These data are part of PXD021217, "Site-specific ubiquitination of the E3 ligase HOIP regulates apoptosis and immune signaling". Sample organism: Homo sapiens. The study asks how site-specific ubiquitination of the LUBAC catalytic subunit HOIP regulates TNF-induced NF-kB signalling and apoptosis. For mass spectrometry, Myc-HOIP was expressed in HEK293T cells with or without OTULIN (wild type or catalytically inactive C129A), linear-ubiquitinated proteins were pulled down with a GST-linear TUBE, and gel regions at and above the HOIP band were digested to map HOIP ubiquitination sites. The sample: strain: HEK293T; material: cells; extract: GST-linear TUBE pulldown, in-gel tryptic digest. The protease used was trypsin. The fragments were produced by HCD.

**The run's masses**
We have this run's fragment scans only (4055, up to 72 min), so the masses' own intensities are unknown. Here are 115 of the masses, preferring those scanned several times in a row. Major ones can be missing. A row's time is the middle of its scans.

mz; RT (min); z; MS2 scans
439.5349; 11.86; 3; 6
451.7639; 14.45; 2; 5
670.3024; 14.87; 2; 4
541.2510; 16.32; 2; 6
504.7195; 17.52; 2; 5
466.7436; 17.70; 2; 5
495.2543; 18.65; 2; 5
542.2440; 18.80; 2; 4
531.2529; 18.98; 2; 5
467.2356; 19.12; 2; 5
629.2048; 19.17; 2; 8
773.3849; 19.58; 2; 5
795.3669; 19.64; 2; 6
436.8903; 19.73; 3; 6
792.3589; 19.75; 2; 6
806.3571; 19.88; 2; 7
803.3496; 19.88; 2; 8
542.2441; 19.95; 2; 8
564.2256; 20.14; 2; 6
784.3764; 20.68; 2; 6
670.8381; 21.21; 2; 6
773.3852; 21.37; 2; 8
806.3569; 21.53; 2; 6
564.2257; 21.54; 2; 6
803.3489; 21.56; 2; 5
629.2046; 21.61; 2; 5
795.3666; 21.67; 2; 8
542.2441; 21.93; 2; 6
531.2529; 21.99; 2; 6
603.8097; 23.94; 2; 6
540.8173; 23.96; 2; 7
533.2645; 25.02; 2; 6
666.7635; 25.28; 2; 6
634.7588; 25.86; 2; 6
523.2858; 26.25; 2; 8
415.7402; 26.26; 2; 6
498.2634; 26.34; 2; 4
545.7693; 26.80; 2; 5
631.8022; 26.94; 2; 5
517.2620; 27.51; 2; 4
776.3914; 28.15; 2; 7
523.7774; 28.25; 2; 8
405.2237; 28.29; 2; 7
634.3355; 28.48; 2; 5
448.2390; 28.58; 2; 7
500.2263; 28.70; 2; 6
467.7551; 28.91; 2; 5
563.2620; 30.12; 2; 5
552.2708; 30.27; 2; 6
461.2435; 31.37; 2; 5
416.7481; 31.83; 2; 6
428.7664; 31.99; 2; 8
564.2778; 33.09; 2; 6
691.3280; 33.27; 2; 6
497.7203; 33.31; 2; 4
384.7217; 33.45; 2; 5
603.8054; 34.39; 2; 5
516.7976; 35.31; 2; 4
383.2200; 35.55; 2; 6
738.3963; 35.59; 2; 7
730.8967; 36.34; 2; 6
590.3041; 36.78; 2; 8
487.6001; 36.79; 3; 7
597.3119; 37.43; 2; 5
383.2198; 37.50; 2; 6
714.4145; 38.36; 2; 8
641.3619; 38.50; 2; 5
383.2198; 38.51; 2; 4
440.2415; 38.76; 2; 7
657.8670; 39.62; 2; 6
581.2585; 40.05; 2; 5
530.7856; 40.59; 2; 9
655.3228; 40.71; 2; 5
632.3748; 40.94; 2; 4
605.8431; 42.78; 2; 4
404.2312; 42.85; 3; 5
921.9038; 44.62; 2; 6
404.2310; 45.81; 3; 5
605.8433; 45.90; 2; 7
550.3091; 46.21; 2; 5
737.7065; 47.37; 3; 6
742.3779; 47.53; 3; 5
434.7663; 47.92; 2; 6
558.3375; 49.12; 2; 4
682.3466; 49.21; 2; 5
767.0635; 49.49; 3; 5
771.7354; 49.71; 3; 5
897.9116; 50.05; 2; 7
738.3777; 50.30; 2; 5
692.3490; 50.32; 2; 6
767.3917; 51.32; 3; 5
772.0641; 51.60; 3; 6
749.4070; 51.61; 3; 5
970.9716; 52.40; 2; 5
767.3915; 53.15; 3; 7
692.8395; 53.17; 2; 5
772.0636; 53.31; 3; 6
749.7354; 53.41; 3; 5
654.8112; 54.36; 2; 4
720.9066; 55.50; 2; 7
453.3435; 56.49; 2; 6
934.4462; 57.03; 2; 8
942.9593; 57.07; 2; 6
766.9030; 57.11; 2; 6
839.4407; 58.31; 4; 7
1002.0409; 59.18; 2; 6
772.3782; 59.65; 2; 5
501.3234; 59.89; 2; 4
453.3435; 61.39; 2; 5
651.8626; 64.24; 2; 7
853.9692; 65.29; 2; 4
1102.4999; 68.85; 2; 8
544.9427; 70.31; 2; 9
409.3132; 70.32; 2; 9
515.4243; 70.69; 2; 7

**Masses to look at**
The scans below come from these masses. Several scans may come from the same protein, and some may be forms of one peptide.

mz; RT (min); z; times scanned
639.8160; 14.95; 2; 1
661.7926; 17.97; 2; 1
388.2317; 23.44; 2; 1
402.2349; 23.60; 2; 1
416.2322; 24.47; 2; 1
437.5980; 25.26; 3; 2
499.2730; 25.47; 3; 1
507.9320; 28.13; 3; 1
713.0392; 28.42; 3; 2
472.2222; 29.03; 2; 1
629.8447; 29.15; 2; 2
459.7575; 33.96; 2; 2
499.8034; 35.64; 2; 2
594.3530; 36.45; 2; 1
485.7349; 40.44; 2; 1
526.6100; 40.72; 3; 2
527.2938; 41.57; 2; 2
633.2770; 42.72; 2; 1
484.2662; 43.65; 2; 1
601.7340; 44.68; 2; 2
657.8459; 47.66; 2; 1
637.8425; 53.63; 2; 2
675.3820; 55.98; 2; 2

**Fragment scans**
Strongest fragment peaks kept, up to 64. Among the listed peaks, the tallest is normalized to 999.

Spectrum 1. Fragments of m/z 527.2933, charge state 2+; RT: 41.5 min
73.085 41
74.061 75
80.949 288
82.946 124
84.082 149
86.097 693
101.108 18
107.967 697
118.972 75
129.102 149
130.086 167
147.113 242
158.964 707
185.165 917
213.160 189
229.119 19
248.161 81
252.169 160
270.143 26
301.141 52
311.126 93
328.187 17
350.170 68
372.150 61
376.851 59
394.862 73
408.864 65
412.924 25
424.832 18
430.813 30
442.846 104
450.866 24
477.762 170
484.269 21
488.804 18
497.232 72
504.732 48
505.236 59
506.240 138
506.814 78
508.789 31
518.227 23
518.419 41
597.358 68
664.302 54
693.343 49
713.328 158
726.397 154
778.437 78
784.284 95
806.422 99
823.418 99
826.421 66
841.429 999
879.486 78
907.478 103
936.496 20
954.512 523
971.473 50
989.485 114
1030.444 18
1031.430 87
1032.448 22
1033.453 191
Best match: no peptide assigned

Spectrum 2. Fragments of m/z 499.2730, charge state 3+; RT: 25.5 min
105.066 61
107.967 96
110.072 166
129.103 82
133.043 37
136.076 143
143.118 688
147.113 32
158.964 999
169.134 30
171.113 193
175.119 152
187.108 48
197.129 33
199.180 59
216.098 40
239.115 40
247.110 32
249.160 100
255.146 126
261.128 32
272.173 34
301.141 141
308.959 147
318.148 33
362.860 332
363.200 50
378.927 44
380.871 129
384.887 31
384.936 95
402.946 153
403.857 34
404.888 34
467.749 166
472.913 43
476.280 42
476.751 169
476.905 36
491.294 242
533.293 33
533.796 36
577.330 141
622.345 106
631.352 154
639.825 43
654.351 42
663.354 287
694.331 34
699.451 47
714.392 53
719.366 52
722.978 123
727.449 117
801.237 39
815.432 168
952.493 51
Best match: AVM[Oxidation]LLHTHTITSR
Confidence in the match: very high
From: Stalled ribosome sensor GCN1 (GCN1, Q92616)
Matched peaks: y1 at 175.119; y3 at 363.200; y4 at 476.280; y5 at 577.330; y6 at 714.392; y7 at 815.432; y8 at 952.493; y8(2+) at 476.751; y9(2+) at 533.293; y11(2+) at 663.354; b2 at 171.113; b3 at 318.148; y8-H2O(2+) at 467.749; y11-CH4SO(2+) at 631.352; y11-H2O(2+) at 654.351; a2 at 143.118; immonium H at 110.072; y9(2+) M+1 at 533.796

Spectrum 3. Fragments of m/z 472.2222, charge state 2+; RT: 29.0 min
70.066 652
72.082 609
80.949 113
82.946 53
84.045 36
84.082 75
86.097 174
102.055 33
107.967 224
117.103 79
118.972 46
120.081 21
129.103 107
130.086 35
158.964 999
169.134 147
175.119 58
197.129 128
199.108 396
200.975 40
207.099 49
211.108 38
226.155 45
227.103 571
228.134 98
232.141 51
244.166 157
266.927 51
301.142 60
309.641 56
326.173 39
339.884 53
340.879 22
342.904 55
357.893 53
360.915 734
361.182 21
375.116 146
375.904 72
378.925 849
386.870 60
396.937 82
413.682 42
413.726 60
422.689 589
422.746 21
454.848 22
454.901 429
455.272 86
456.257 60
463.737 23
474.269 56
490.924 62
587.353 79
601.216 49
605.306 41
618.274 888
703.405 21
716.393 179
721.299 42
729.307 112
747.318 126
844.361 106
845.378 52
Best match: VPEPC[+45.9877]QPK
Confidence in the match: high
From: Cornifin-A (SPRR1A, P35321) (or a close relative)
Matched peaks: y2 at 244.166; y5 at 618.274; y5(2+) at 309.641; y6 at 747.318; y7(2+) at 422.689; b2 at 197.129; b3 at 326.173; y1-H2O at 129.103; y1-NH3 at 130.086; y2-H2O at 226.155; y6-H2O at 729.307; y7-H2O(2+) at 413.682; a2 at 169.134; internal PC[+45.9877]Q at 375.116; internal PEPC[+45.9877]Q at 601.216; immonium P at 70.066; immonium V at 72.082; immonium E-H2O at 84.045; immonium K-NH3 at 84.082; immonium E at 102.055

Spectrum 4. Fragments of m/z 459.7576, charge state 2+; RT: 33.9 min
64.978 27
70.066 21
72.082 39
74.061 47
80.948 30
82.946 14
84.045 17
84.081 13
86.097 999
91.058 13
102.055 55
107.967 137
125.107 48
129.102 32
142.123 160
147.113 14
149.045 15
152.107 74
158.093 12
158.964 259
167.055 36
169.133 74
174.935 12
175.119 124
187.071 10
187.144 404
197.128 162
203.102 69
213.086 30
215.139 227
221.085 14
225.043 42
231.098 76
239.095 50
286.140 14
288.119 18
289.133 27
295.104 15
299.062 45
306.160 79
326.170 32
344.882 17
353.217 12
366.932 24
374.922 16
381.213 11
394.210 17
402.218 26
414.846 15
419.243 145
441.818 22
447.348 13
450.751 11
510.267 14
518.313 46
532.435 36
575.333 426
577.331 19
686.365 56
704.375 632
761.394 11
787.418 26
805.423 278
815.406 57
Best match: LTEGVLMR
Confidence in the match: very high
From: E3 ubiquitin-protein ligase RNF31 (RNF31, Q96EP0)
Matched peaks: y1 at 175.119; y2 at 306.160; y3 at 419.243; y4 at 518.313; y5 at 575.333; y6 at 704.375; y7 at 805.423; b2 at 215.139; y1-NH3 at 158.093; y2-NH3 at 289.133; y3-NH3 at 402.218; y6-H2O at 686.365; y7-H2O at 787.418; y7-H2O(2+) at 394.210; b2-H2O at 197.128; b3-H2O at 326.170; a2 at 187.144; p-H2O(2+) at 450.751; internal EG at 187.071; internal TE-CO at 203.102; internal TE-H2O at 213.086; internal TE at 231.098; internal EGV at 286.140; internal TEG at 288.119; immonium V at 72.082; immonium T at 74.061; immonium E-H2O at 84.045; immonium L/I at 86.097; immonium E at 102.055

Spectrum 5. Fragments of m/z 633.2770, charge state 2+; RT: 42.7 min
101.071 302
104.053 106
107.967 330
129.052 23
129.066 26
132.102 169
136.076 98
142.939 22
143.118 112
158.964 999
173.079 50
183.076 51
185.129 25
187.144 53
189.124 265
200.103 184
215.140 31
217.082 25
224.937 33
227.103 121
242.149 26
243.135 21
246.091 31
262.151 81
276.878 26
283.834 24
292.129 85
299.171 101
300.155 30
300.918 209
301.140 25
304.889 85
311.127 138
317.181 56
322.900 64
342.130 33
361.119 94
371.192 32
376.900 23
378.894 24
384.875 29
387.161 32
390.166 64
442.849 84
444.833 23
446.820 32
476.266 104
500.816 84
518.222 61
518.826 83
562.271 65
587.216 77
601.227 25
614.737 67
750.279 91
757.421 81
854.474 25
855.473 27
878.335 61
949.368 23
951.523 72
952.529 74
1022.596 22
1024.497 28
Best match: MNDPEYQAQGL
Confidence in the match: very high
From: E3 ubiquitin-protein ligase RNF31 (RNF31, Q96EP0)
Matched peaks: y1 at 132.102; y2 at 189.124; y3 at 317.181; b2 at 246.091; b3 at 361.119; b5 at 587.216; b6 at 750.279; b7 at 878.335; b8 at 949.368; y3-H2O at 299.171; y3-NH3 at 300.155; y4-NH3 at 371.192; internal DPE at 342.130; internal PEY at 390.166; internal PEYQ at 518.222; immonium Q at 101.071; immonium M at 104.053; immonium Y at 136.076

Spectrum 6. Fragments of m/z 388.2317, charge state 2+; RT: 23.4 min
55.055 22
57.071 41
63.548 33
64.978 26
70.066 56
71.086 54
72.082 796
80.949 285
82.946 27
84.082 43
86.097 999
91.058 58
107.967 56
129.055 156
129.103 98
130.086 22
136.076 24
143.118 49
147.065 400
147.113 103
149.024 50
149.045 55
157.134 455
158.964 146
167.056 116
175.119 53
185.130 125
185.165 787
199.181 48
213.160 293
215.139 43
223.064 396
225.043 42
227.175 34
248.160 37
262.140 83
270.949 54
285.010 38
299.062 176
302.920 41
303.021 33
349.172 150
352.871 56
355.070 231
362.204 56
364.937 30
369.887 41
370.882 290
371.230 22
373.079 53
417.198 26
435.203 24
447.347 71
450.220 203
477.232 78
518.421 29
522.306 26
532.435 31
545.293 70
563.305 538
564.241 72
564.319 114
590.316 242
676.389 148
Best match: VLLTSDK
Confidence in the match: very high
From: CCR4-NOT transcription complex subunit 1 (CNOT1, A5YKK6)
Matched peaks: y1 at 147.113; y2 at 262.140; y3 at 349.172; y4 at 450.220; y5 at 563.305; y6 at 676.389; b2 at 213.160; y1-H2O at 129.103; y1-NH3 at 130.086; y5-H2O at 545.293; a2 at 185.165; internal LL-CO at 199.181; internal LT at 215.139; internal LL at 227.175; internal LTSD at 417.198; immonium V at 72.082; immonium K-NH3 at 84.082; immonium L/I at 86.097

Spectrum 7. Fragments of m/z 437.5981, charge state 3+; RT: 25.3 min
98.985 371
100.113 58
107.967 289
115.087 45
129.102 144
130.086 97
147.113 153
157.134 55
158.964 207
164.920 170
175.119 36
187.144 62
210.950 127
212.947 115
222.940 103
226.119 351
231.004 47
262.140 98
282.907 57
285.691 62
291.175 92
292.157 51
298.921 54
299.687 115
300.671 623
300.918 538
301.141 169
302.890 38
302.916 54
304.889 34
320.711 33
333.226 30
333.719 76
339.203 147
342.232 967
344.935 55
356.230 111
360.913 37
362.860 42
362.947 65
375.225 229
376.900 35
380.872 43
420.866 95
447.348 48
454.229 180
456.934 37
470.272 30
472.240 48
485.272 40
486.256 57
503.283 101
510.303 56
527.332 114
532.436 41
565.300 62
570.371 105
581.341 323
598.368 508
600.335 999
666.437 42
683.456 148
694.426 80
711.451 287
Best match: KRIEAIPQIDK
Confidence in the match: very high
From: Glutathione S-transferase class-mu 26 kDa isozyme (P08515, Schistosoma japonicum)
Matched peaks: y1 at 147.113; y2 at 262.140; y3 at 375.225; y4 at 503.283; y5 at 600.335; y5(2+) at 300.671; b4 at 527.332; b5 at 598.368; b5(2+) at 299.687; b6 at 711.451; b6(2+) at 356.230; y1-H2O at 129.102; y1-NH3 at 130.086; y4-H2O at 485.272; y4-NH3 at 486.256; y5-NH3(2+) at 292.157; b4-NH3 at 510.303; b5-NH3 at 581.341; b5-NH3(2+) at 291.175; b6-NH3 at 694.426; a5 at 570.371; a6 at 683.456; internal PQ at 226.119; internal IPQ at 339.203; internal PQID at 454.229; internal RIEA at 470.272

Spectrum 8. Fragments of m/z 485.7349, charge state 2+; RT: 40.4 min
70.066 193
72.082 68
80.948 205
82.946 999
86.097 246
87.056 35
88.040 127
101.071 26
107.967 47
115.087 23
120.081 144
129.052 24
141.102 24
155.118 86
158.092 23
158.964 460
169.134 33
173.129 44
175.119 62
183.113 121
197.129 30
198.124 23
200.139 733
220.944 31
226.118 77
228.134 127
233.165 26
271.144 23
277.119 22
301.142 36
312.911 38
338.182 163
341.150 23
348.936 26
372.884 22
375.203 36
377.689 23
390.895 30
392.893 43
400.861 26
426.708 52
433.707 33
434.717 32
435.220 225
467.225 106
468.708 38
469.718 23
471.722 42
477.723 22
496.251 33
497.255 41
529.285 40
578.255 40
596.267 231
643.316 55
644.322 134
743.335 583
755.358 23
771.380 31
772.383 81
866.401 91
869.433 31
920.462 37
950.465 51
Best match: NLFEEYR
Confidence in the match: very high
From: CCR4-NOT transcription complex subunit 1 (CNOT1, A5YKK6)
Matched peaks: y1 at 175.119; y2 at 338.182; y3 at 467.225; y4 at 596.267; y5 at 743.335; b2 at 228.134; b3 at 375.203; y1-NH3 at 158.092; y4-H2O at 578.255; a1 at 87.056; a2 at 200.139; immonium L/I at 86.097; immonium F at 120.081

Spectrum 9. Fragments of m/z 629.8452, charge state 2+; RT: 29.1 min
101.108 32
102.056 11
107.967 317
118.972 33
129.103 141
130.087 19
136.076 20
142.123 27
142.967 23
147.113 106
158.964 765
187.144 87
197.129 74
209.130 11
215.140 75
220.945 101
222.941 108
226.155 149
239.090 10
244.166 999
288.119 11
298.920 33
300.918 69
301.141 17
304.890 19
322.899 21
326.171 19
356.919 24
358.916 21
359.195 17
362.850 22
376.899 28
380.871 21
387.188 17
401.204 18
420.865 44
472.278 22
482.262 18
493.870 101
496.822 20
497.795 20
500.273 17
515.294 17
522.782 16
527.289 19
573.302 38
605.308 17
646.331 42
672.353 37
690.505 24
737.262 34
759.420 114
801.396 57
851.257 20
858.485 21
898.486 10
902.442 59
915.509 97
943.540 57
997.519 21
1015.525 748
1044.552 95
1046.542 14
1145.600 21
Relative to scan 4, the neutral mass is about 340.18 Da heavier. Recurring here: that scan's b2. Moved by the same mass: scan 4's y1 to 515.294 (y4 here), y2 to 646.331 (y5 here), y3 to 759.420 (y6 here), y4 to 858.485 (y7 here), y5 to 915.509 (y8 here).
Best match: LTEGVLMRDPK
Confidence in the match: very high
From: E3 ubiquitin-protein ligase RNF31 (RNF31, Q96EP0)
Matched peaks: y1 at 147.113; y2 at 244.166; y3 at 359.195; y4 at 515.294; y5 at 646.331; y6 at 759.420; y7 at 858.485; y8 at 915.509; y9 at 1044.552; y9(2+) at 522.782; y10 at 1145.600; y10(2+) at 573.302; b2 at 215.140; b4 at 401.204; b5 at 500.273; b9 at 1015.525; y1-H2O at 129.103; y1-NH3 at 130.087; y2-H2O at 226.155; y8-NH3 at 898.486; b2-H2O at 197.129; b3-H2O at 326.171; b5-H2O at 482.262; b9-H2O at 997.519; a2 at 187.144; a5 at 472.278; internal TEG at 288.119; internal TEGV at 387.188; immonium K at 101.108; immonium E at 102.056

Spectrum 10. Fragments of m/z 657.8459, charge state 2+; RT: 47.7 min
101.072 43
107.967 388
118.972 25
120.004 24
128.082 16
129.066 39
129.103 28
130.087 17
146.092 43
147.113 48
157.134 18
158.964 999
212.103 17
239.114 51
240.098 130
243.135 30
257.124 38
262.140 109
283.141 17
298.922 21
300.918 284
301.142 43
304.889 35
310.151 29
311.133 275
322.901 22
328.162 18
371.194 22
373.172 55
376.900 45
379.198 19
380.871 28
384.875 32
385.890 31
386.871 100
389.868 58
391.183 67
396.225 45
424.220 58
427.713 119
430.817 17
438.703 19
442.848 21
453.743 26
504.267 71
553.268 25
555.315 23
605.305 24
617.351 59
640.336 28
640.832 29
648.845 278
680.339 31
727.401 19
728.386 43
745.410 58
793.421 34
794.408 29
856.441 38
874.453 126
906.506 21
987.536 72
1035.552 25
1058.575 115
Best match: QQALEQLLEDK
Confidence in the match: very high
From: E3 ubiquitin-protein ligase RNF31 (RNF31, Q96EP0)
Matched peaks: y1 at 147.113; y2 at 262.140; y3 at 391.183; y4 at 504.267; y5 at 617.351; y6 at 745.410; y7 at 874.453; y8 at 987.536; y9 at 1058.575; b2 at 257.124; b3 at 328.162; y1-H2O at 129.103; y1-NH3 at 130.087; y3-H2O at 373.172; y6-H2O at 727.401; y6-NH3 at 728.386; y7-H2O at 856.441; b2-H2O at 239.114; b2-NH3 at 240.098; b3-H2O at 310.151; b3-NH3 at 311.133; b4-NH3 at 424.220; b5-NH3 at 553.268; b6-H2O at 680.339; b7-H2O at 793.421; b7-NH3 at 794.408; b8-H2O at 906.506; b9-H2O at 1035.552; a1 at 101.072; p-H2O(2+) at 648.845; internal LE at 243.135; internal LEQ at 371.194

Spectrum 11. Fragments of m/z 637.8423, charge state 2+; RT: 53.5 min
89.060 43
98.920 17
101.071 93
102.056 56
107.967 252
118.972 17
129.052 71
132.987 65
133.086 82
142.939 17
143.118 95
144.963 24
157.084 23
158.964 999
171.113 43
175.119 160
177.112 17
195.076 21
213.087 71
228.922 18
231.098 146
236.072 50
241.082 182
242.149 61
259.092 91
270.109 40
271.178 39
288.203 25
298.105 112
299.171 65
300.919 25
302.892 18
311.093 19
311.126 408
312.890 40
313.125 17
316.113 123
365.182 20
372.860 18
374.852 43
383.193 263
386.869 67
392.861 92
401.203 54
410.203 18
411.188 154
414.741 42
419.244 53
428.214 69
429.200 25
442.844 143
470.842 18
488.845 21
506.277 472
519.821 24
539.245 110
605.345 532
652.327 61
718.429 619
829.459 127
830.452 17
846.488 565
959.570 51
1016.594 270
Best match: EEGLQLVSMIR
Confidence in the match: very high
From: E3 ubiquitin-protein ligase RNF31 (RNF31, Q96EP0)
Matched peaks: y1 at 175.119; y2 at 288.203; y3 at 419.244; y4 at 506.277; y5 at 605.345; y6 at 718.429; y7 at 846.488; y8 at 959.570; y9 at 1016.594; b2 at 259.092; b3 at 316.113; b4 at 429.200; y2-NH3 at 271.178; y7-NH3 at 829.459; y7-H2O(2+) at 414.741; b2-H2O at 241.082; b3-H2O at 298.105; b4-H2O at 411.188; b5-H2O at 539.245; b6-H2O at 652.327; a1 at 102.056; a2 at 231.098; a4 at 401.203; internal GL-CO at 143.118; internal GL at 171.113; internal LQ at 242.149; internal GLQ at 299.171; internal EGLQ at 428.214; immonium Q at 101.071

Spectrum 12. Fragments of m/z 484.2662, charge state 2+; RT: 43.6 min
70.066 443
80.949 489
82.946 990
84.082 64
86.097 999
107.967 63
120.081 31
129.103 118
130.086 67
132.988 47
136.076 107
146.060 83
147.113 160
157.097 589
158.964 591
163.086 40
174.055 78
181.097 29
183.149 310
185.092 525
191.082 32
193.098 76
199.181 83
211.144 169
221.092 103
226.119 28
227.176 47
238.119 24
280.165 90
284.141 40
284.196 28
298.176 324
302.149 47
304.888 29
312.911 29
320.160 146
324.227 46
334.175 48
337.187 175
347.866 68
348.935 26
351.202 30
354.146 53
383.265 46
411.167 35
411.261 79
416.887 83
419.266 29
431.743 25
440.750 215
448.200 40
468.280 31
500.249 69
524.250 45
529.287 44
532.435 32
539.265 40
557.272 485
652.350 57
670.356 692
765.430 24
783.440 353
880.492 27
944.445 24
Best match: SPILGYW[Trp->Kynurenin]K
Confidence in the match: high
From: Glutathione S-transferase class-mu 26 kDa isozyme (P08515, Schistosoma japonicum)
Matched peaks: y1 at 147.113; y2 at 337.187; y3 at 500.249; y4 at 557.272; y5 at 670.356; y6 at 783.440; y7 at 880.492; y7(2+) at 440.750; b2 at 185.092; b3 at 298.176; b4 at 411.261; b5 at 468.280; y1-H2O at 129.103; y1-NH3 at 130.086; y2-NH3 at 320.160; y4-H2O at 539.265; b3-H2O at 280.165; a2 at 157.097; a4 at 383.265; internal PI-CO at 183.149; internal GY-CO at 193.098; internal IL-CO at 199.181; internal PI at 211.144; internal GY at 221.092; internal IL at 227.176; internal ILG at 284.196; internal PIL at 324.227; internal LGY at 334.175; internal YW[Trp->Kynurenin] at 354.146; internal GYW[Trp->Kynurenin] at 411.167; internal LGYW[Trp->Kynurenin] at 524.250; immonium P at 70.066; immonium K-NH3 at 84.082; immonium L/I at 86.097; immonium Y at 136.076

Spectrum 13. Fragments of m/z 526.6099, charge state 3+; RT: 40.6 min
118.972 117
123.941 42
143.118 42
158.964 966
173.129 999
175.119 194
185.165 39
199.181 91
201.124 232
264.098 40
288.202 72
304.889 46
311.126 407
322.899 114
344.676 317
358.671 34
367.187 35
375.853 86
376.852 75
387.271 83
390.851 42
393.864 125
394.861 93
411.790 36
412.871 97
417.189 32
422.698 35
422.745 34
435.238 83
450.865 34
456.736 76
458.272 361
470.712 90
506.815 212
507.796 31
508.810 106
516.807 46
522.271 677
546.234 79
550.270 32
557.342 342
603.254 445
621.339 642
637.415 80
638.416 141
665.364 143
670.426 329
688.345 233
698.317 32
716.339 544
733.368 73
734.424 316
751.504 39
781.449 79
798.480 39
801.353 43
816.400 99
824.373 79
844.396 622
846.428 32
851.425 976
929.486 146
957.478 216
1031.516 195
Best match: MREEGLQLVSM[Oxidation]IR
Confidence in the match: very high
From: E3 ubiquitin-protein ligase RNF31 (RNF31, Q96EP0)
Matched peaks: y1 at 175.119; y2 at 288.202; y3 at 435.238; y4 at 522.271; y5 at 621.339; y6 at 734.424; b3 at 417.189; b4 at 546.234; b5 at 603.254; b6 at 716.339; b6(2+) at 358.671; b7 at 844.396; b7(2+) at 422.698; b8 at 957.478; y4-CH4SO at 458.272; y5-CH4SO at 557.342; y6-CH4SO at 670.426; y7-CH4SO at 798.480; y7-H2O(2+) at 422.745; y9-H2O(2+) at 507.796; a6 at 688.345; a7 at 816.400; a8 at 929.486

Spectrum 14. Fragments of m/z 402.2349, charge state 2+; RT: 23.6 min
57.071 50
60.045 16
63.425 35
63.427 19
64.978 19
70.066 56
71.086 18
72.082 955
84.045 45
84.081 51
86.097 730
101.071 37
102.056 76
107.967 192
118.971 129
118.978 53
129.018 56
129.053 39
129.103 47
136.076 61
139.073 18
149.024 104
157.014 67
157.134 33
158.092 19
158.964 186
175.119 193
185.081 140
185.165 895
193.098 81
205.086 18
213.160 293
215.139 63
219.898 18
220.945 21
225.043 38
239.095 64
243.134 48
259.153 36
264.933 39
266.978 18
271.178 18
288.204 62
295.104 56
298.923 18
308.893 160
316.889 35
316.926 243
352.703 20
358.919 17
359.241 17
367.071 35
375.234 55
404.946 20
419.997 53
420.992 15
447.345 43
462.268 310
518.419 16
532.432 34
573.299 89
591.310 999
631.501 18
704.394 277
Best match: VLESSIR
Confidence in the match: very high
From: CCR4-NOT transcription complex subunit 1 (CNOT1, A5YKK6)
Matched peaks: y1 at 175.119; y2 at 288.204; y3 at 375.234; y4 at 462.268; y5 at 591.310; y6 at 704.394; y6(2+) at 352.703; b2 at 213.160; y1-NH3 at 158.092; y2-NH3 at 271.178; y5-H2O at 573.299; a2 at 185.165; internal LE-CO at 215.139; internal LE at 243.134; immonium S at 60.045; immonium V at 72.082; immonium E-H2O at 84.045; immonium L/I at 86.097; immonium E at 102.056

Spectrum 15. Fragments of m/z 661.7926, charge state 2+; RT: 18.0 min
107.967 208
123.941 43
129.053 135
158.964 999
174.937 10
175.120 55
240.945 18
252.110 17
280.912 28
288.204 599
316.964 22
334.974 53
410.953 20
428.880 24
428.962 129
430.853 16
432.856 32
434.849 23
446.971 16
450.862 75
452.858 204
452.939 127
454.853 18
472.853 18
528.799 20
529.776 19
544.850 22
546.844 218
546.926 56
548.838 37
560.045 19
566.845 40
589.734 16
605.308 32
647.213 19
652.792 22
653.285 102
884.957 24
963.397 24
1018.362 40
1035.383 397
Best match: no confident match

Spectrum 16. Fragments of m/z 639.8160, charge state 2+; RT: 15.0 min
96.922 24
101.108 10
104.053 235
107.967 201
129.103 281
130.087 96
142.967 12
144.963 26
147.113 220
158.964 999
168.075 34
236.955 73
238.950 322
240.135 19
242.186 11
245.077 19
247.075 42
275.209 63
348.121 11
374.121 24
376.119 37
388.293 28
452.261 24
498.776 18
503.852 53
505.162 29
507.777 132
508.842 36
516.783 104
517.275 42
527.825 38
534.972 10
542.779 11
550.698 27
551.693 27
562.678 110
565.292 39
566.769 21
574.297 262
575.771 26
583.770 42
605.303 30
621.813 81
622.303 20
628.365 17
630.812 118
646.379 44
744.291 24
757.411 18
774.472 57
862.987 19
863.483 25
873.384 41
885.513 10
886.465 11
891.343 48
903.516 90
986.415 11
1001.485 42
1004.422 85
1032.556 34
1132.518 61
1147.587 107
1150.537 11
Best match: MPAMMAEELKK
Confidence in the match: moderate
From: Isoform 3 of Myosin-7B (MYH7B, A7E2Y1-3), if the peptide is right
Matched peaks: y1 at 147.113; y2 at 275.209; y3 at 388.293; y5 at 646.379; y10 at 1147.587; y10(2+) at 574.297; b8 at 891.343; b9 at 1004.422; b10 at 1132.518; b10(2+) at 566.769; y1-H2O at 129.103; y1-NH3 at 130.087; y5-H2O at 628.365; y10-H2O(2+) at 565.292; b7-H2O at 744.291; b9-H2O at 986.415; p-H2O(2+) at 630.812; immonium K at 101.108; immonium M at 104.053

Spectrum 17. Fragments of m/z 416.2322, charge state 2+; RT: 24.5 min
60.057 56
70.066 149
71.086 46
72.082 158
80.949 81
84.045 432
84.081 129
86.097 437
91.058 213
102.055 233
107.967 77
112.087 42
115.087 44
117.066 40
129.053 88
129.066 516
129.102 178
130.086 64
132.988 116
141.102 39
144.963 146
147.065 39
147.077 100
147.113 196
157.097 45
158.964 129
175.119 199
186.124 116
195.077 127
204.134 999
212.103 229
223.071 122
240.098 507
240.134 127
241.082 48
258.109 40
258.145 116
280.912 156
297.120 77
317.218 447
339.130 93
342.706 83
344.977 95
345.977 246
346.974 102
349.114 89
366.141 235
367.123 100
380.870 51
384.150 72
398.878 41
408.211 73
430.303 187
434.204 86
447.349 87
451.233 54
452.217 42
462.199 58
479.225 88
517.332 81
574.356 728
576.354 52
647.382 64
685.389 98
Best match: EQGSLLGK
Confidence in the match: very high
From: Multifunctional protein CAD (CAD, P27708)
Matched peaks: y1 at 147.113; y2 at 204.134; y3 at 317.218; y4 at 430.303; y5 at 517.332; y6 at 574.356; b2 at 258.109; y1-H2O at 129.102; y1-NH3 at 130.086; y2-H2O at 186.124; y7-NH3 at 685.389; y7-H2O(2+) at 342.706; b2-H2O at 240.098; b2-NH3 at 241.082; b3-H2O at 297.120; b4-H2O at 384.150; a1 at 102.055; internal GSL-H2O at 240.134; internal GSL at 258.145; immonium E-H2O at 84.045; immonium K-NH3 at 84.081; immonium L/I at 86.097

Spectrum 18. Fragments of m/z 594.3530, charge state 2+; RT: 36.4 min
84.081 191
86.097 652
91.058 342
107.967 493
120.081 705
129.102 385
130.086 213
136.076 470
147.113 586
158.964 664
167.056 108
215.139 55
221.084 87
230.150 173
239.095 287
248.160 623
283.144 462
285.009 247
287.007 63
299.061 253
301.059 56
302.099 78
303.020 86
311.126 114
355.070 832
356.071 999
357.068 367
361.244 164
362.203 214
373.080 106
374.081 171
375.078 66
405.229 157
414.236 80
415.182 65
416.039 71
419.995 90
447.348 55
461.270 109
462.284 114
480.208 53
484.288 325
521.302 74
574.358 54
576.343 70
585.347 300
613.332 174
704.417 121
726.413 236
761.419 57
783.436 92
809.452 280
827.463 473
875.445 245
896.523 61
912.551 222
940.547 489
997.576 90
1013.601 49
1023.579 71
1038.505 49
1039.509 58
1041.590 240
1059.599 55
Best match: RVLDELTLTK
Confidence in the match: very high
From: Keratin, type I cytoskeletal 10 (KRT10, P13645) (or a close relative), a common contaminant
Matched peaks: y1 at 147.113; y2 at 248.160; y3 at 361.244; y6 at 704.417; b4 at 484.288; b5 at 613.332; b6 at 726.413; b7 at 827.463; b7(2+) at 414.236; b8 at 940.547; b9 at 1041.590; b9(2+) at 521.302; y1-H2O at 129.102; y1-NH3 at 130.086; y2-H2O at 230.150; y9-H2O at 1013.601; b7-H2O at 809.452; b7-H2O(2+) at 405.229; b9-H2O at 1023.579; a8 at 912.551; p-H2O(2+) at 585.347; immonium K-NH3 at 84.081; immonium L/I at 86.097

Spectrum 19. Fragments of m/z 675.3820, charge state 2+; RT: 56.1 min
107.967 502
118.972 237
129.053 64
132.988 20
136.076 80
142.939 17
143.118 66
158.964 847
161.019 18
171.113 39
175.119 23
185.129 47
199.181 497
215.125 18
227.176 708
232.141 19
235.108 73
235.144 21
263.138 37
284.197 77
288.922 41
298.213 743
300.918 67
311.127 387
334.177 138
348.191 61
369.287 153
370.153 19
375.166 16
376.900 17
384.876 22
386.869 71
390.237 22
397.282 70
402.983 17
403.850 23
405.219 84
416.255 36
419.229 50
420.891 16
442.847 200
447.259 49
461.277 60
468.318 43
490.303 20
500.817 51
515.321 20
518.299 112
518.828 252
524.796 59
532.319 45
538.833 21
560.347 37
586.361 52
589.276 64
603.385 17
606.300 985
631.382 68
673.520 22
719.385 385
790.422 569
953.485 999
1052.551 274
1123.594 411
Best match: LLAVYALPSW[Trp->Kynurenin]GR
Confidence in the match: high
From: E3 ubiquitin-protein ligase RNF31 (RNF31, Q96EP0)
Matched peaks: y1 at 175.119; y2 at 232.141; y5 at 606.300; y6 at 719.385; y7 at 790.422; y8 at 953.485; y9 at 1052.551; y10 at 1123.594; b2 at 227.176; b3 at 298.213; b4 at 397.282; b5 at 560.347; b6 at 631.382; y5-NH3 at 589.276; a2 at 199.181; a4 at 369.287; a6 at 603.385; internal AV-CO at 143.118; internal AV at 171.113; internal LA at 185.129; internal YA at 235.108; internal VY-CO at 235.144; internal VY at 263.138; internal LAV at 284.197; internal AVY at 334.177; internal YAL at 348.191; internal PSW[Trp->Kynurenin] at 375.166; internal LAVY at 447.259; immonium Y at 136.076

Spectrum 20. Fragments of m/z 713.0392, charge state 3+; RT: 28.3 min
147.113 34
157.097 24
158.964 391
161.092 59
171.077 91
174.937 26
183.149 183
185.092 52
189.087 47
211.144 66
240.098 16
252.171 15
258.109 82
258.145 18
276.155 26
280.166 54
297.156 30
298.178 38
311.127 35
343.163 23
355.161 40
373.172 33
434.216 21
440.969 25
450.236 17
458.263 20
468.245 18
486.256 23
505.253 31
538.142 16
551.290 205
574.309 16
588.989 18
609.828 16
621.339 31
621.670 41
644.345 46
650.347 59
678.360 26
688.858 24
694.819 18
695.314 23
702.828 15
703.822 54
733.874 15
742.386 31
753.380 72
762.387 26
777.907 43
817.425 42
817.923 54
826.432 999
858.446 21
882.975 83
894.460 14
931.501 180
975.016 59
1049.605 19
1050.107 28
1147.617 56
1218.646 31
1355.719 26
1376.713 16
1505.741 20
Best match: TSSPIPAQHAPRPYASSLEK
Confidence in the match: very high
From: E3 ubiquitin-protein ligase RNF31 (RNF31, Q96EP0)
Matched peaks: y1 at 147.113; y2 at 276.155; y8 at 894.460; y10 at 1147.617; y10(2+) at 574.309; y11 at 1218.646; y11(2+) at 609.828; y12 at 1355.719; y12(2+) at 678.360; y13(2+) at 742.386; y14(2+) at 777.907; y15(2+) at 826.432; y16(2+) at 882.975; y17(2+) at 931.501; y17(3+) at 621.339; y18(2+) at 975.016; y18(3+) at 650.347; b2 at 189.087; b4 at 373.172; b5 at 486.256; y2-H2O at 258.145; y4-H2O at 458.263; y13-NH3(2+) at 733.874; y15-H2O(2+) at 817.425; y15-NH3(2+) at 817.923; b2-H2O at 171.077; b3-H2O at 258.109; b4-H2O at 355.161; b5-H2O at 468.245; a2 at 161.092; internal SP-CO at 157.097; internal PI-CO at 183.149; internal SP at 185.092; internal PI at 211.144; internal SPI-H2O at 280.166; internal PAQ at 297.156; internal SPI at 298.178; internal PAQH at 434.216; internal PAQHA at 505.253; y17(3+) M+1 at 621.670

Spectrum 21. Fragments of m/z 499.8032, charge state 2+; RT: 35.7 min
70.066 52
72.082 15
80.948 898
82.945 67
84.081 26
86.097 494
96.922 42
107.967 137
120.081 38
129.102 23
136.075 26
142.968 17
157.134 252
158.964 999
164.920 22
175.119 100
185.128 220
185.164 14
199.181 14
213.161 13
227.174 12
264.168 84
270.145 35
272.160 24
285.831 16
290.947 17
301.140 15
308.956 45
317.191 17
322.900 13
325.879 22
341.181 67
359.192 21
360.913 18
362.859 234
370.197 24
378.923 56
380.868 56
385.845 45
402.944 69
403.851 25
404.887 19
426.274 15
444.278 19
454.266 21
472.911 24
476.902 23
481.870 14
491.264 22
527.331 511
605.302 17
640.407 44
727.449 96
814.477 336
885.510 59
Best match: LASSLPLAAR
Confidence in the match: very high
From: E3 ubiquitin-protein ligase RNF31 (RNF31, Q96EP0)
Matched peaks: y1 at 175.119; y3 at 317.191; y5 at 527.331; y5(2+) at 264.168; y6 at 640.407; y7 at 727.449; y8 at 814.477; y9 at 885.510; b2 at 185.128; b3 at 272.160; b4 at 359.192; b4-H2O at 341.181; b5-H2O at 454.266; a2 at 157.134; immonium P at 70.066; immonium L/I at 86.097

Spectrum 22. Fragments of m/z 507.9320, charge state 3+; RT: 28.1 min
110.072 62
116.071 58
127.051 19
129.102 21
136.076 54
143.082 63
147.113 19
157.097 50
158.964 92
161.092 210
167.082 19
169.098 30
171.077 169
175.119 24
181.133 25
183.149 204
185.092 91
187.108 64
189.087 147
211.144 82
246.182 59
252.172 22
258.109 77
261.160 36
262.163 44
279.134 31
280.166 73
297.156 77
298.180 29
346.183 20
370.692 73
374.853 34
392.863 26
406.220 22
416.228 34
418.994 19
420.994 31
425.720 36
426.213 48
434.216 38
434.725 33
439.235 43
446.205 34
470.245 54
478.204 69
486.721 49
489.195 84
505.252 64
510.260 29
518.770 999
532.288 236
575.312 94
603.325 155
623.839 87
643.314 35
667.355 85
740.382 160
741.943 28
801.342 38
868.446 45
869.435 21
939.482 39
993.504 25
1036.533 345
Relative to scan 20, the neutral mass is about 615.32 Da lighter. Shared peaks include scan 20's b2. Moved by the same mass, divided by the ion's charge: scan 20's y8 to 279.134 (y2 here), y10 to 532.288 (y4 here), y11 to 603.325 (y5 here), y12 to 740.382 (y6 here), y12(2+) to 370.692 (y6(2+) here).
Best match: TSSPIPAQHAPRPY
Confidence in the match: very high
From: E3 ubiquitin-protein ligase RNF31 (RNF31, Q96EP0)
Matched peaks: y2 at 279.134; y4 at 532.288; y5 at 603.325; y6 at 740.382; y6(2+) at 370.692; y7 at 868.446; y7(2+) at 434.725; y8 at 939.482; y8(2+) at 470.245; y9 at 1036.533; y9(2+) at 518.770; y10(2+) at 575.312; y11(2+) at 623.839; y11(3+) at 416.228; y12(2+) at 667.355; b2 at 189.087; y7-NH3(2+) at 426.213; y9-NH3(2+) at 510.260; b2-H2O at 171.077; b3-H2O at 258.109; a2 at 161.092; internal SP-CO at 157.097; internal SP-H2O at 167.082; internal PA at 169.098; internal PI-CO at 183.149; internal SP at 185.092; internal PI at 211.144; internal PAQ at 297.156; internal PAQH at 434.216; internal PAQHA at 505.252; immonium H at 110.072; immonium Y at 136.076

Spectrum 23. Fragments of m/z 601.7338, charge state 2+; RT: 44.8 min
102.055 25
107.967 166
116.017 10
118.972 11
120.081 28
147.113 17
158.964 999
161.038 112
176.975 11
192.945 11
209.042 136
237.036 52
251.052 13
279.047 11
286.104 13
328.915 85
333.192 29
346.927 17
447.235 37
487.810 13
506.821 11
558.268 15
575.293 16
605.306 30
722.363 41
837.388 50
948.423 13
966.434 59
Best match: SC[+45.9877]EDFQNWK
Confidence in the match: high
From: E3 ubiquitin-protein ligase RNF31 (RNF31, Q96EP0)
Matched peaks: y1 at 147.113; y2 at 333.192; y3 at 447.235; y4 at 575.293; y5 at 722.363; y6 at 837.388; y7 at 966.434; b2 at 237.036; y4-NH3 at 558.268; y7-H2O at 948.423; a2 at 209.042; immonium E at 102.055; immonium F at 120.081

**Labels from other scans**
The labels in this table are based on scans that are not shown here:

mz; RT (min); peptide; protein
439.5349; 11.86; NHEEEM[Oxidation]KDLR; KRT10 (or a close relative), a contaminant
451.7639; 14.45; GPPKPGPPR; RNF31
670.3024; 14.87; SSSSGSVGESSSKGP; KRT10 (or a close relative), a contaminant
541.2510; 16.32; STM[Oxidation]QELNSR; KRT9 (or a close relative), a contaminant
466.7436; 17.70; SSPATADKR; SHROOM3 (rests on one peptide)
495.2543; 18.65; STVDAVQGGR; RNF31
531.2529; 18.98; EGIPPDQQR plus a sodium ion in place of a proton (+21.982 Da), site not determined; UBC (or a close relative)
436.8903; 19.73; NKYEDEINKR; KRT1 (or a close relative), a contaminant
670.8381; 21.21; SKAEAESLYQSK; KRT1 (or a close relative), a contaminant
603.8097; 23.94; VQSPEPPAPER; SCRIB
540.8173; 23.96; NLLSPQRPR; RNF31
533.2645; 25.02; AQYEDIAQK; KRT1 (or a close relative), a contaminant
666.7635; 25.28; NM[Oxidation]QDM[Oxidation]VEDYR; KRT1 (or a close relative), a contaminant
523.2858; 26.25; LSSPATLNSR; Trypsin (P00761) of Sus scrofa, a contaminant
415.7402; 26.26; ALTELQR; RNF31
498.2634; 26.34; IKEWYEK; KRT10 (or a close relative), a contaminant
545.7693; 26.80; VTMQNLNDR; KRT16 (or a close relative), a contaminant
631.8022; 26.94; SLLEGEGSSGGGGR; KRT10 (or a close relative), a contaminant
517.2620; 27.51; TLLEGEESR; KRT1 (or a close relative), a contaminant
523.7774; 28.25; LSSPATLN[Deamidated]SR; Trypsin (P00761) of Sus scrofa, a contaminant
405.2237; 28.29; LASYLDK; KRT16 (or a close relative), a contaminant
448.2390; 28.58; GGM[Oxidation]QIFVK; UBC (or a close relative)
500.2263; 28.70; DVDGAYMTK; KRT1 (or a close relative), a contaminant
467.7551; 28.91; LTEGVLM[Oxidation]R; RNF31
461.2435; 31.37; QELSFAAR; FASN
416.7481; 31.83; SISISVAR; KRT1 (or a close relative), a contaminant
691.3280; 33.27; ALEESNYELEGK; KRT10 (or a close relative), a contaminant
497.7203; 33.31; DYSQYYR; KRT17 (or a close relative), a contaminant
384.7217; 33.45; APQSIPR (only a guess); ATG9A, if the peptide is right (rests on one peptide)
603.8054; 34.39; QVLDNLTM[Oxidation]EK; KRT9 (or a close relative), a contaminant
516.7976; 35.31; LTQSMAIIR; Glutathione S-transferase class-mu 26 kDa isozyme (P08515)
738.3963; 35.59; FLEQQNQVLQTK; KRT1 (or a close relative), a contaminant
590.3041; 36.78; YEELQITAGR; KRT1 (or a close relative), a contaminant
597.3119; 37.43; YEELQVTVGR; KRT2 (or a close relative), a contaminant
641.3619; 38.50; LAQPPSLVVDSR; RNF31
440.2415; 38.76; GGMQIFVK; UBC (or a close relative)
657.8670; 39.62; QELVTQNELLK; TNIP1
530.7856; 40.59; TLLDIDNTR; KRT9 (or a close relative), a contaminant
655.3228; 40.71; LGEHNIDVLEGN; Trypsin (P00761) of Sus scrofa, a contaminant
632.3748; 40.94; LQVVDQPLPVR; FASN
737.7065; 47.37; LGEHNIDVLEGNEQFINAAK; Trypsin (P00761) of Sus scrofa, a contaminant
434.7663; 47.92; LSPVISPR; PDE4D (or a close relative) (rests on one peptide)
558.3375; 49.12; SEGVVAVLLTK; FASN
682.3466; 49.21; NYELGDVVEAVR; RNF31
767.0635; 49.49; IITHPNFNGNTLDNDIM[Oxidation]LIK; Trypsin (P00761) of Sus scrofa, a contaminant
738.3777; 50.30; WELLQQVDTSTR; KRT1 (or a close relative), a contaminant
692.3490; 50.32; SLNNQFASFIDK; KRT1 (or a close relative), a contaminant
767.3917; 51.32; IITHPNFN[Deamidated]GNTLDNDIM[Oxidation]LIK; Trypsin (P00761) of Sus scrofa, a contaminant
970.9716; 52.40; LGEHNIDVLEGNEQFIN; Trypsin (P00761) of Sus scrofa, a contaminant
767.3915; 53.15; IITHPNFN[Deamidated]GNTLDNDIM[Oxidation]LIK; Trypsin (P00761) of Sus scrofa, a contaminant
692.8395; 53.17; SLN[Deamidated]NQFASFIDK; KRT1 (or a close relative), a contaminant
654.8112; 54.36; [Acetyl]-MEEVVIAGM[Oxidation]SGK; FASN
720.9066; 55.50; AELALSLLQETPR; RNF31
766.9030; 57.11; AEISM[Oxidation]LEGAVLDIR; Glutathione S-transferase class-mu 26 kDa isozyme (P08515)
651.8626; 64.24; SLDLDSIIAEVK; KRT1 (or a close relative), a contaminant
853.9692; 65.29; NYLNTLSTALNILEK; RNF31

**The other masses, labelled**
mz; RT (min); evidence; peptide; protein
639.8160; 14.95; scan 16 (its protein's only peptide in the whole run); MPAMMAEELKK (uncertain); MYH7B, if the peptide is right (rests on one peptide)
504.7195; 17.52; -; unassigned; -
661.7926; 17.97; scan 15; unassigned; -
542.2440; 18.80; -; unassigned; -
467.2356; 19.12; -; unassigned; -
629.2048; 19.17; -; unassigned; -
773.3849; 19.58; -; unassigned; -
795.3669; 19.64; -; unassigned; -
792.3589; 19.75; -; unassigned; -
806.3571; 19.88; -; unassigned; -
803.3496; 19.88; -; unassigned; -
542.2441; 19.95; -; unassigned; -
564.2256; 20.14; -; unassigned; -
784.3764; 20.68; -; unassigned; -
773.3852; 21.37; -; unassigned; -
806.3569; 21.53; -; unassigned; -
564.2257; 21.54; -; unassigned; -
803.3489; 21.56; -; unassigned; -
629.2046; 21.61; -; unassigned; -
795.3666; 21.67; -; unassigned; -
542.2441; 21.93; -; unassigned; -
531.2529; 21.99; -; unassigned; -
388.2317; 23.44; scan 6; VLLTSDK; CNOT1
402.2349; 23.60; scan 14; VLESSIR; CNOT1
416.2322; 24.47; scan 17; EQGSLLGK; CAD
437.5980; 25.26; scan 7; KRIEAIPQIDK; Glutathione S-transferase class-mu 26 kDa isozyme (P08515)
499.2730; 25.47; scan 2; AVM[Oxidation]LLHTHTITSR; GCN1
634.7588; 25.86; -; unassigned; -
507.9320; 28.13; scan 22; TSSPIPAQHAPRPY; RNF31
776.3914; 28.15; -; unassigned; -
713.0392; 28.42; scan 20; TSSPIPAQHAPRPYASSLEK; RNF31
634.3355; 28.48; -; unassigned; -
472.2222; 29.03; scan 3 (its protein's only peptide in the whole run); VPEPC[+45.9877]QPK; SPRR1A (or a close relative) (rests on one peptide)
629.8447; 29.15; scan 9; LTEGVLMRDPK; RNF31
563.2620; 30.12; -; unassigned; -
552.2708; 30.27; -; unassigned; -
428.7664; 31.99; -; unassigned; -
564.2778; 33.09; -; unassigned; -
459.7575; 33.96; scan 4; LTEGVLMR; RNF31
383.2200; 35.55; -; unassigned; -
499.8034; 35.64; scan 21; LASSLPLAAR; RNF31
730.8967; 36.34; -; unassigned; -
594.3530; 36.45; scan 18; RVLDELTLTK; KRT10 (or a close relative), a contaminant
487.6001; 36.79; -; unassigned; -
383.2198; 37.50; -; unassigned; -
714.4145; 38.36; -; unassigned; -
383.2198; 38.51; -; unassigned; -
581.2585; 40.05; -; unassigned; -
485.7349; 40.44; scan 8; NLFEEYR; CNOT1
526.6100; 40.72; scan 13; MREEGLQLVSM[Oxidation]IR; RNF31
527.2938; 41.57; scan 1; unassigned; -
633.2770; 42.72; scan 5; MNDPEYQAQGL; RNF31
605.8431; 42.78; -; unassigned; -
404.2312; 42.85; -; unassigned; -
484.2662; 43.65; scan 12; SPILGYW[Trp->Kynurenin]K; Glutathione S-transferase class-mu 26 kDa isozyme (P08515)
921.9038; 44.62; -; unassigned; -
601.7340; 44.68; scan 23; SC[+45.9877]EDFQNWK; RNF31
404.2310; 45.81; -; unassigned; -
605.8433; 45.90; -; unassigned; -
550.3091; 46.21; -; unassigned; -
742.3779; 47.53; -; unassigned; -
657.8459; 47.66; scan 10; QQALEQLLEDK; RNF31
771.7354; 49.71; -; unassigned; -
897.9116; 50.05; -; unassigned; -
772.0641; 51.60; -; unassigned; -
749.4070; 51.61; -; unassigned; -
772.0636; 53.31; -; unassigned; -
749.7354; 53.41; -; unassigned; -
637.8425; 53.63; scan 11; EEGLQLVSMIR; RNF31
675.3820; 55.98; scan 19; LLAVYALPSW[Trp->Kynurenin]GR; RNF31
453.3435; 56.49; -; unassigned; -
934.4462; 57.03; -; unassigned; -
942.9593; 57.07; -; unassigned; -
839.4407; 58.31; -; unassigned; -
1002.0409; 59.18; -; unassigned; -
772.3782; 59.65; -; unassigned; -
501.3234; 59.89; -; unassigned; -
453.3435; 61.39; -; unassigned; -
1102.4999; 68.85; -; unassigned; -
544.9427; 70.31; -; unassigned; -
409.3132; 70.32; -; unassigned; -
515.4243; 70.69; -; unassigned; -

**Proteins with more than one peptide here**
- Scans 4, 5, 9, 10, 11, 13, 19, 20, 21, 22 and 23: 11 peptides of E3 ubiquitin-protein ligase RNF31 (RNF31, Q96EP0). These scans cover residues 38-47, 171-181, 435-454, 484-496, 647-658, 785-795, 840-848 and 850-860 of its 1072 residues.
- Scans 6, 8 and 14: 3 peptides of CCR4-NOT transcription complex subunit 1 (CNOT1, A5YKK6). These scans cover residues 894-900, 1175-1181 and 1242-1248 of its 2376 residues.
- Scans 7 and 12: 2 peptides of Glutathione S-transferase class-mu 26 kDa isozyme (P08515, Schistosoma japonicum). These scans cover residues 2-9 and 181-191 of its 218 residues.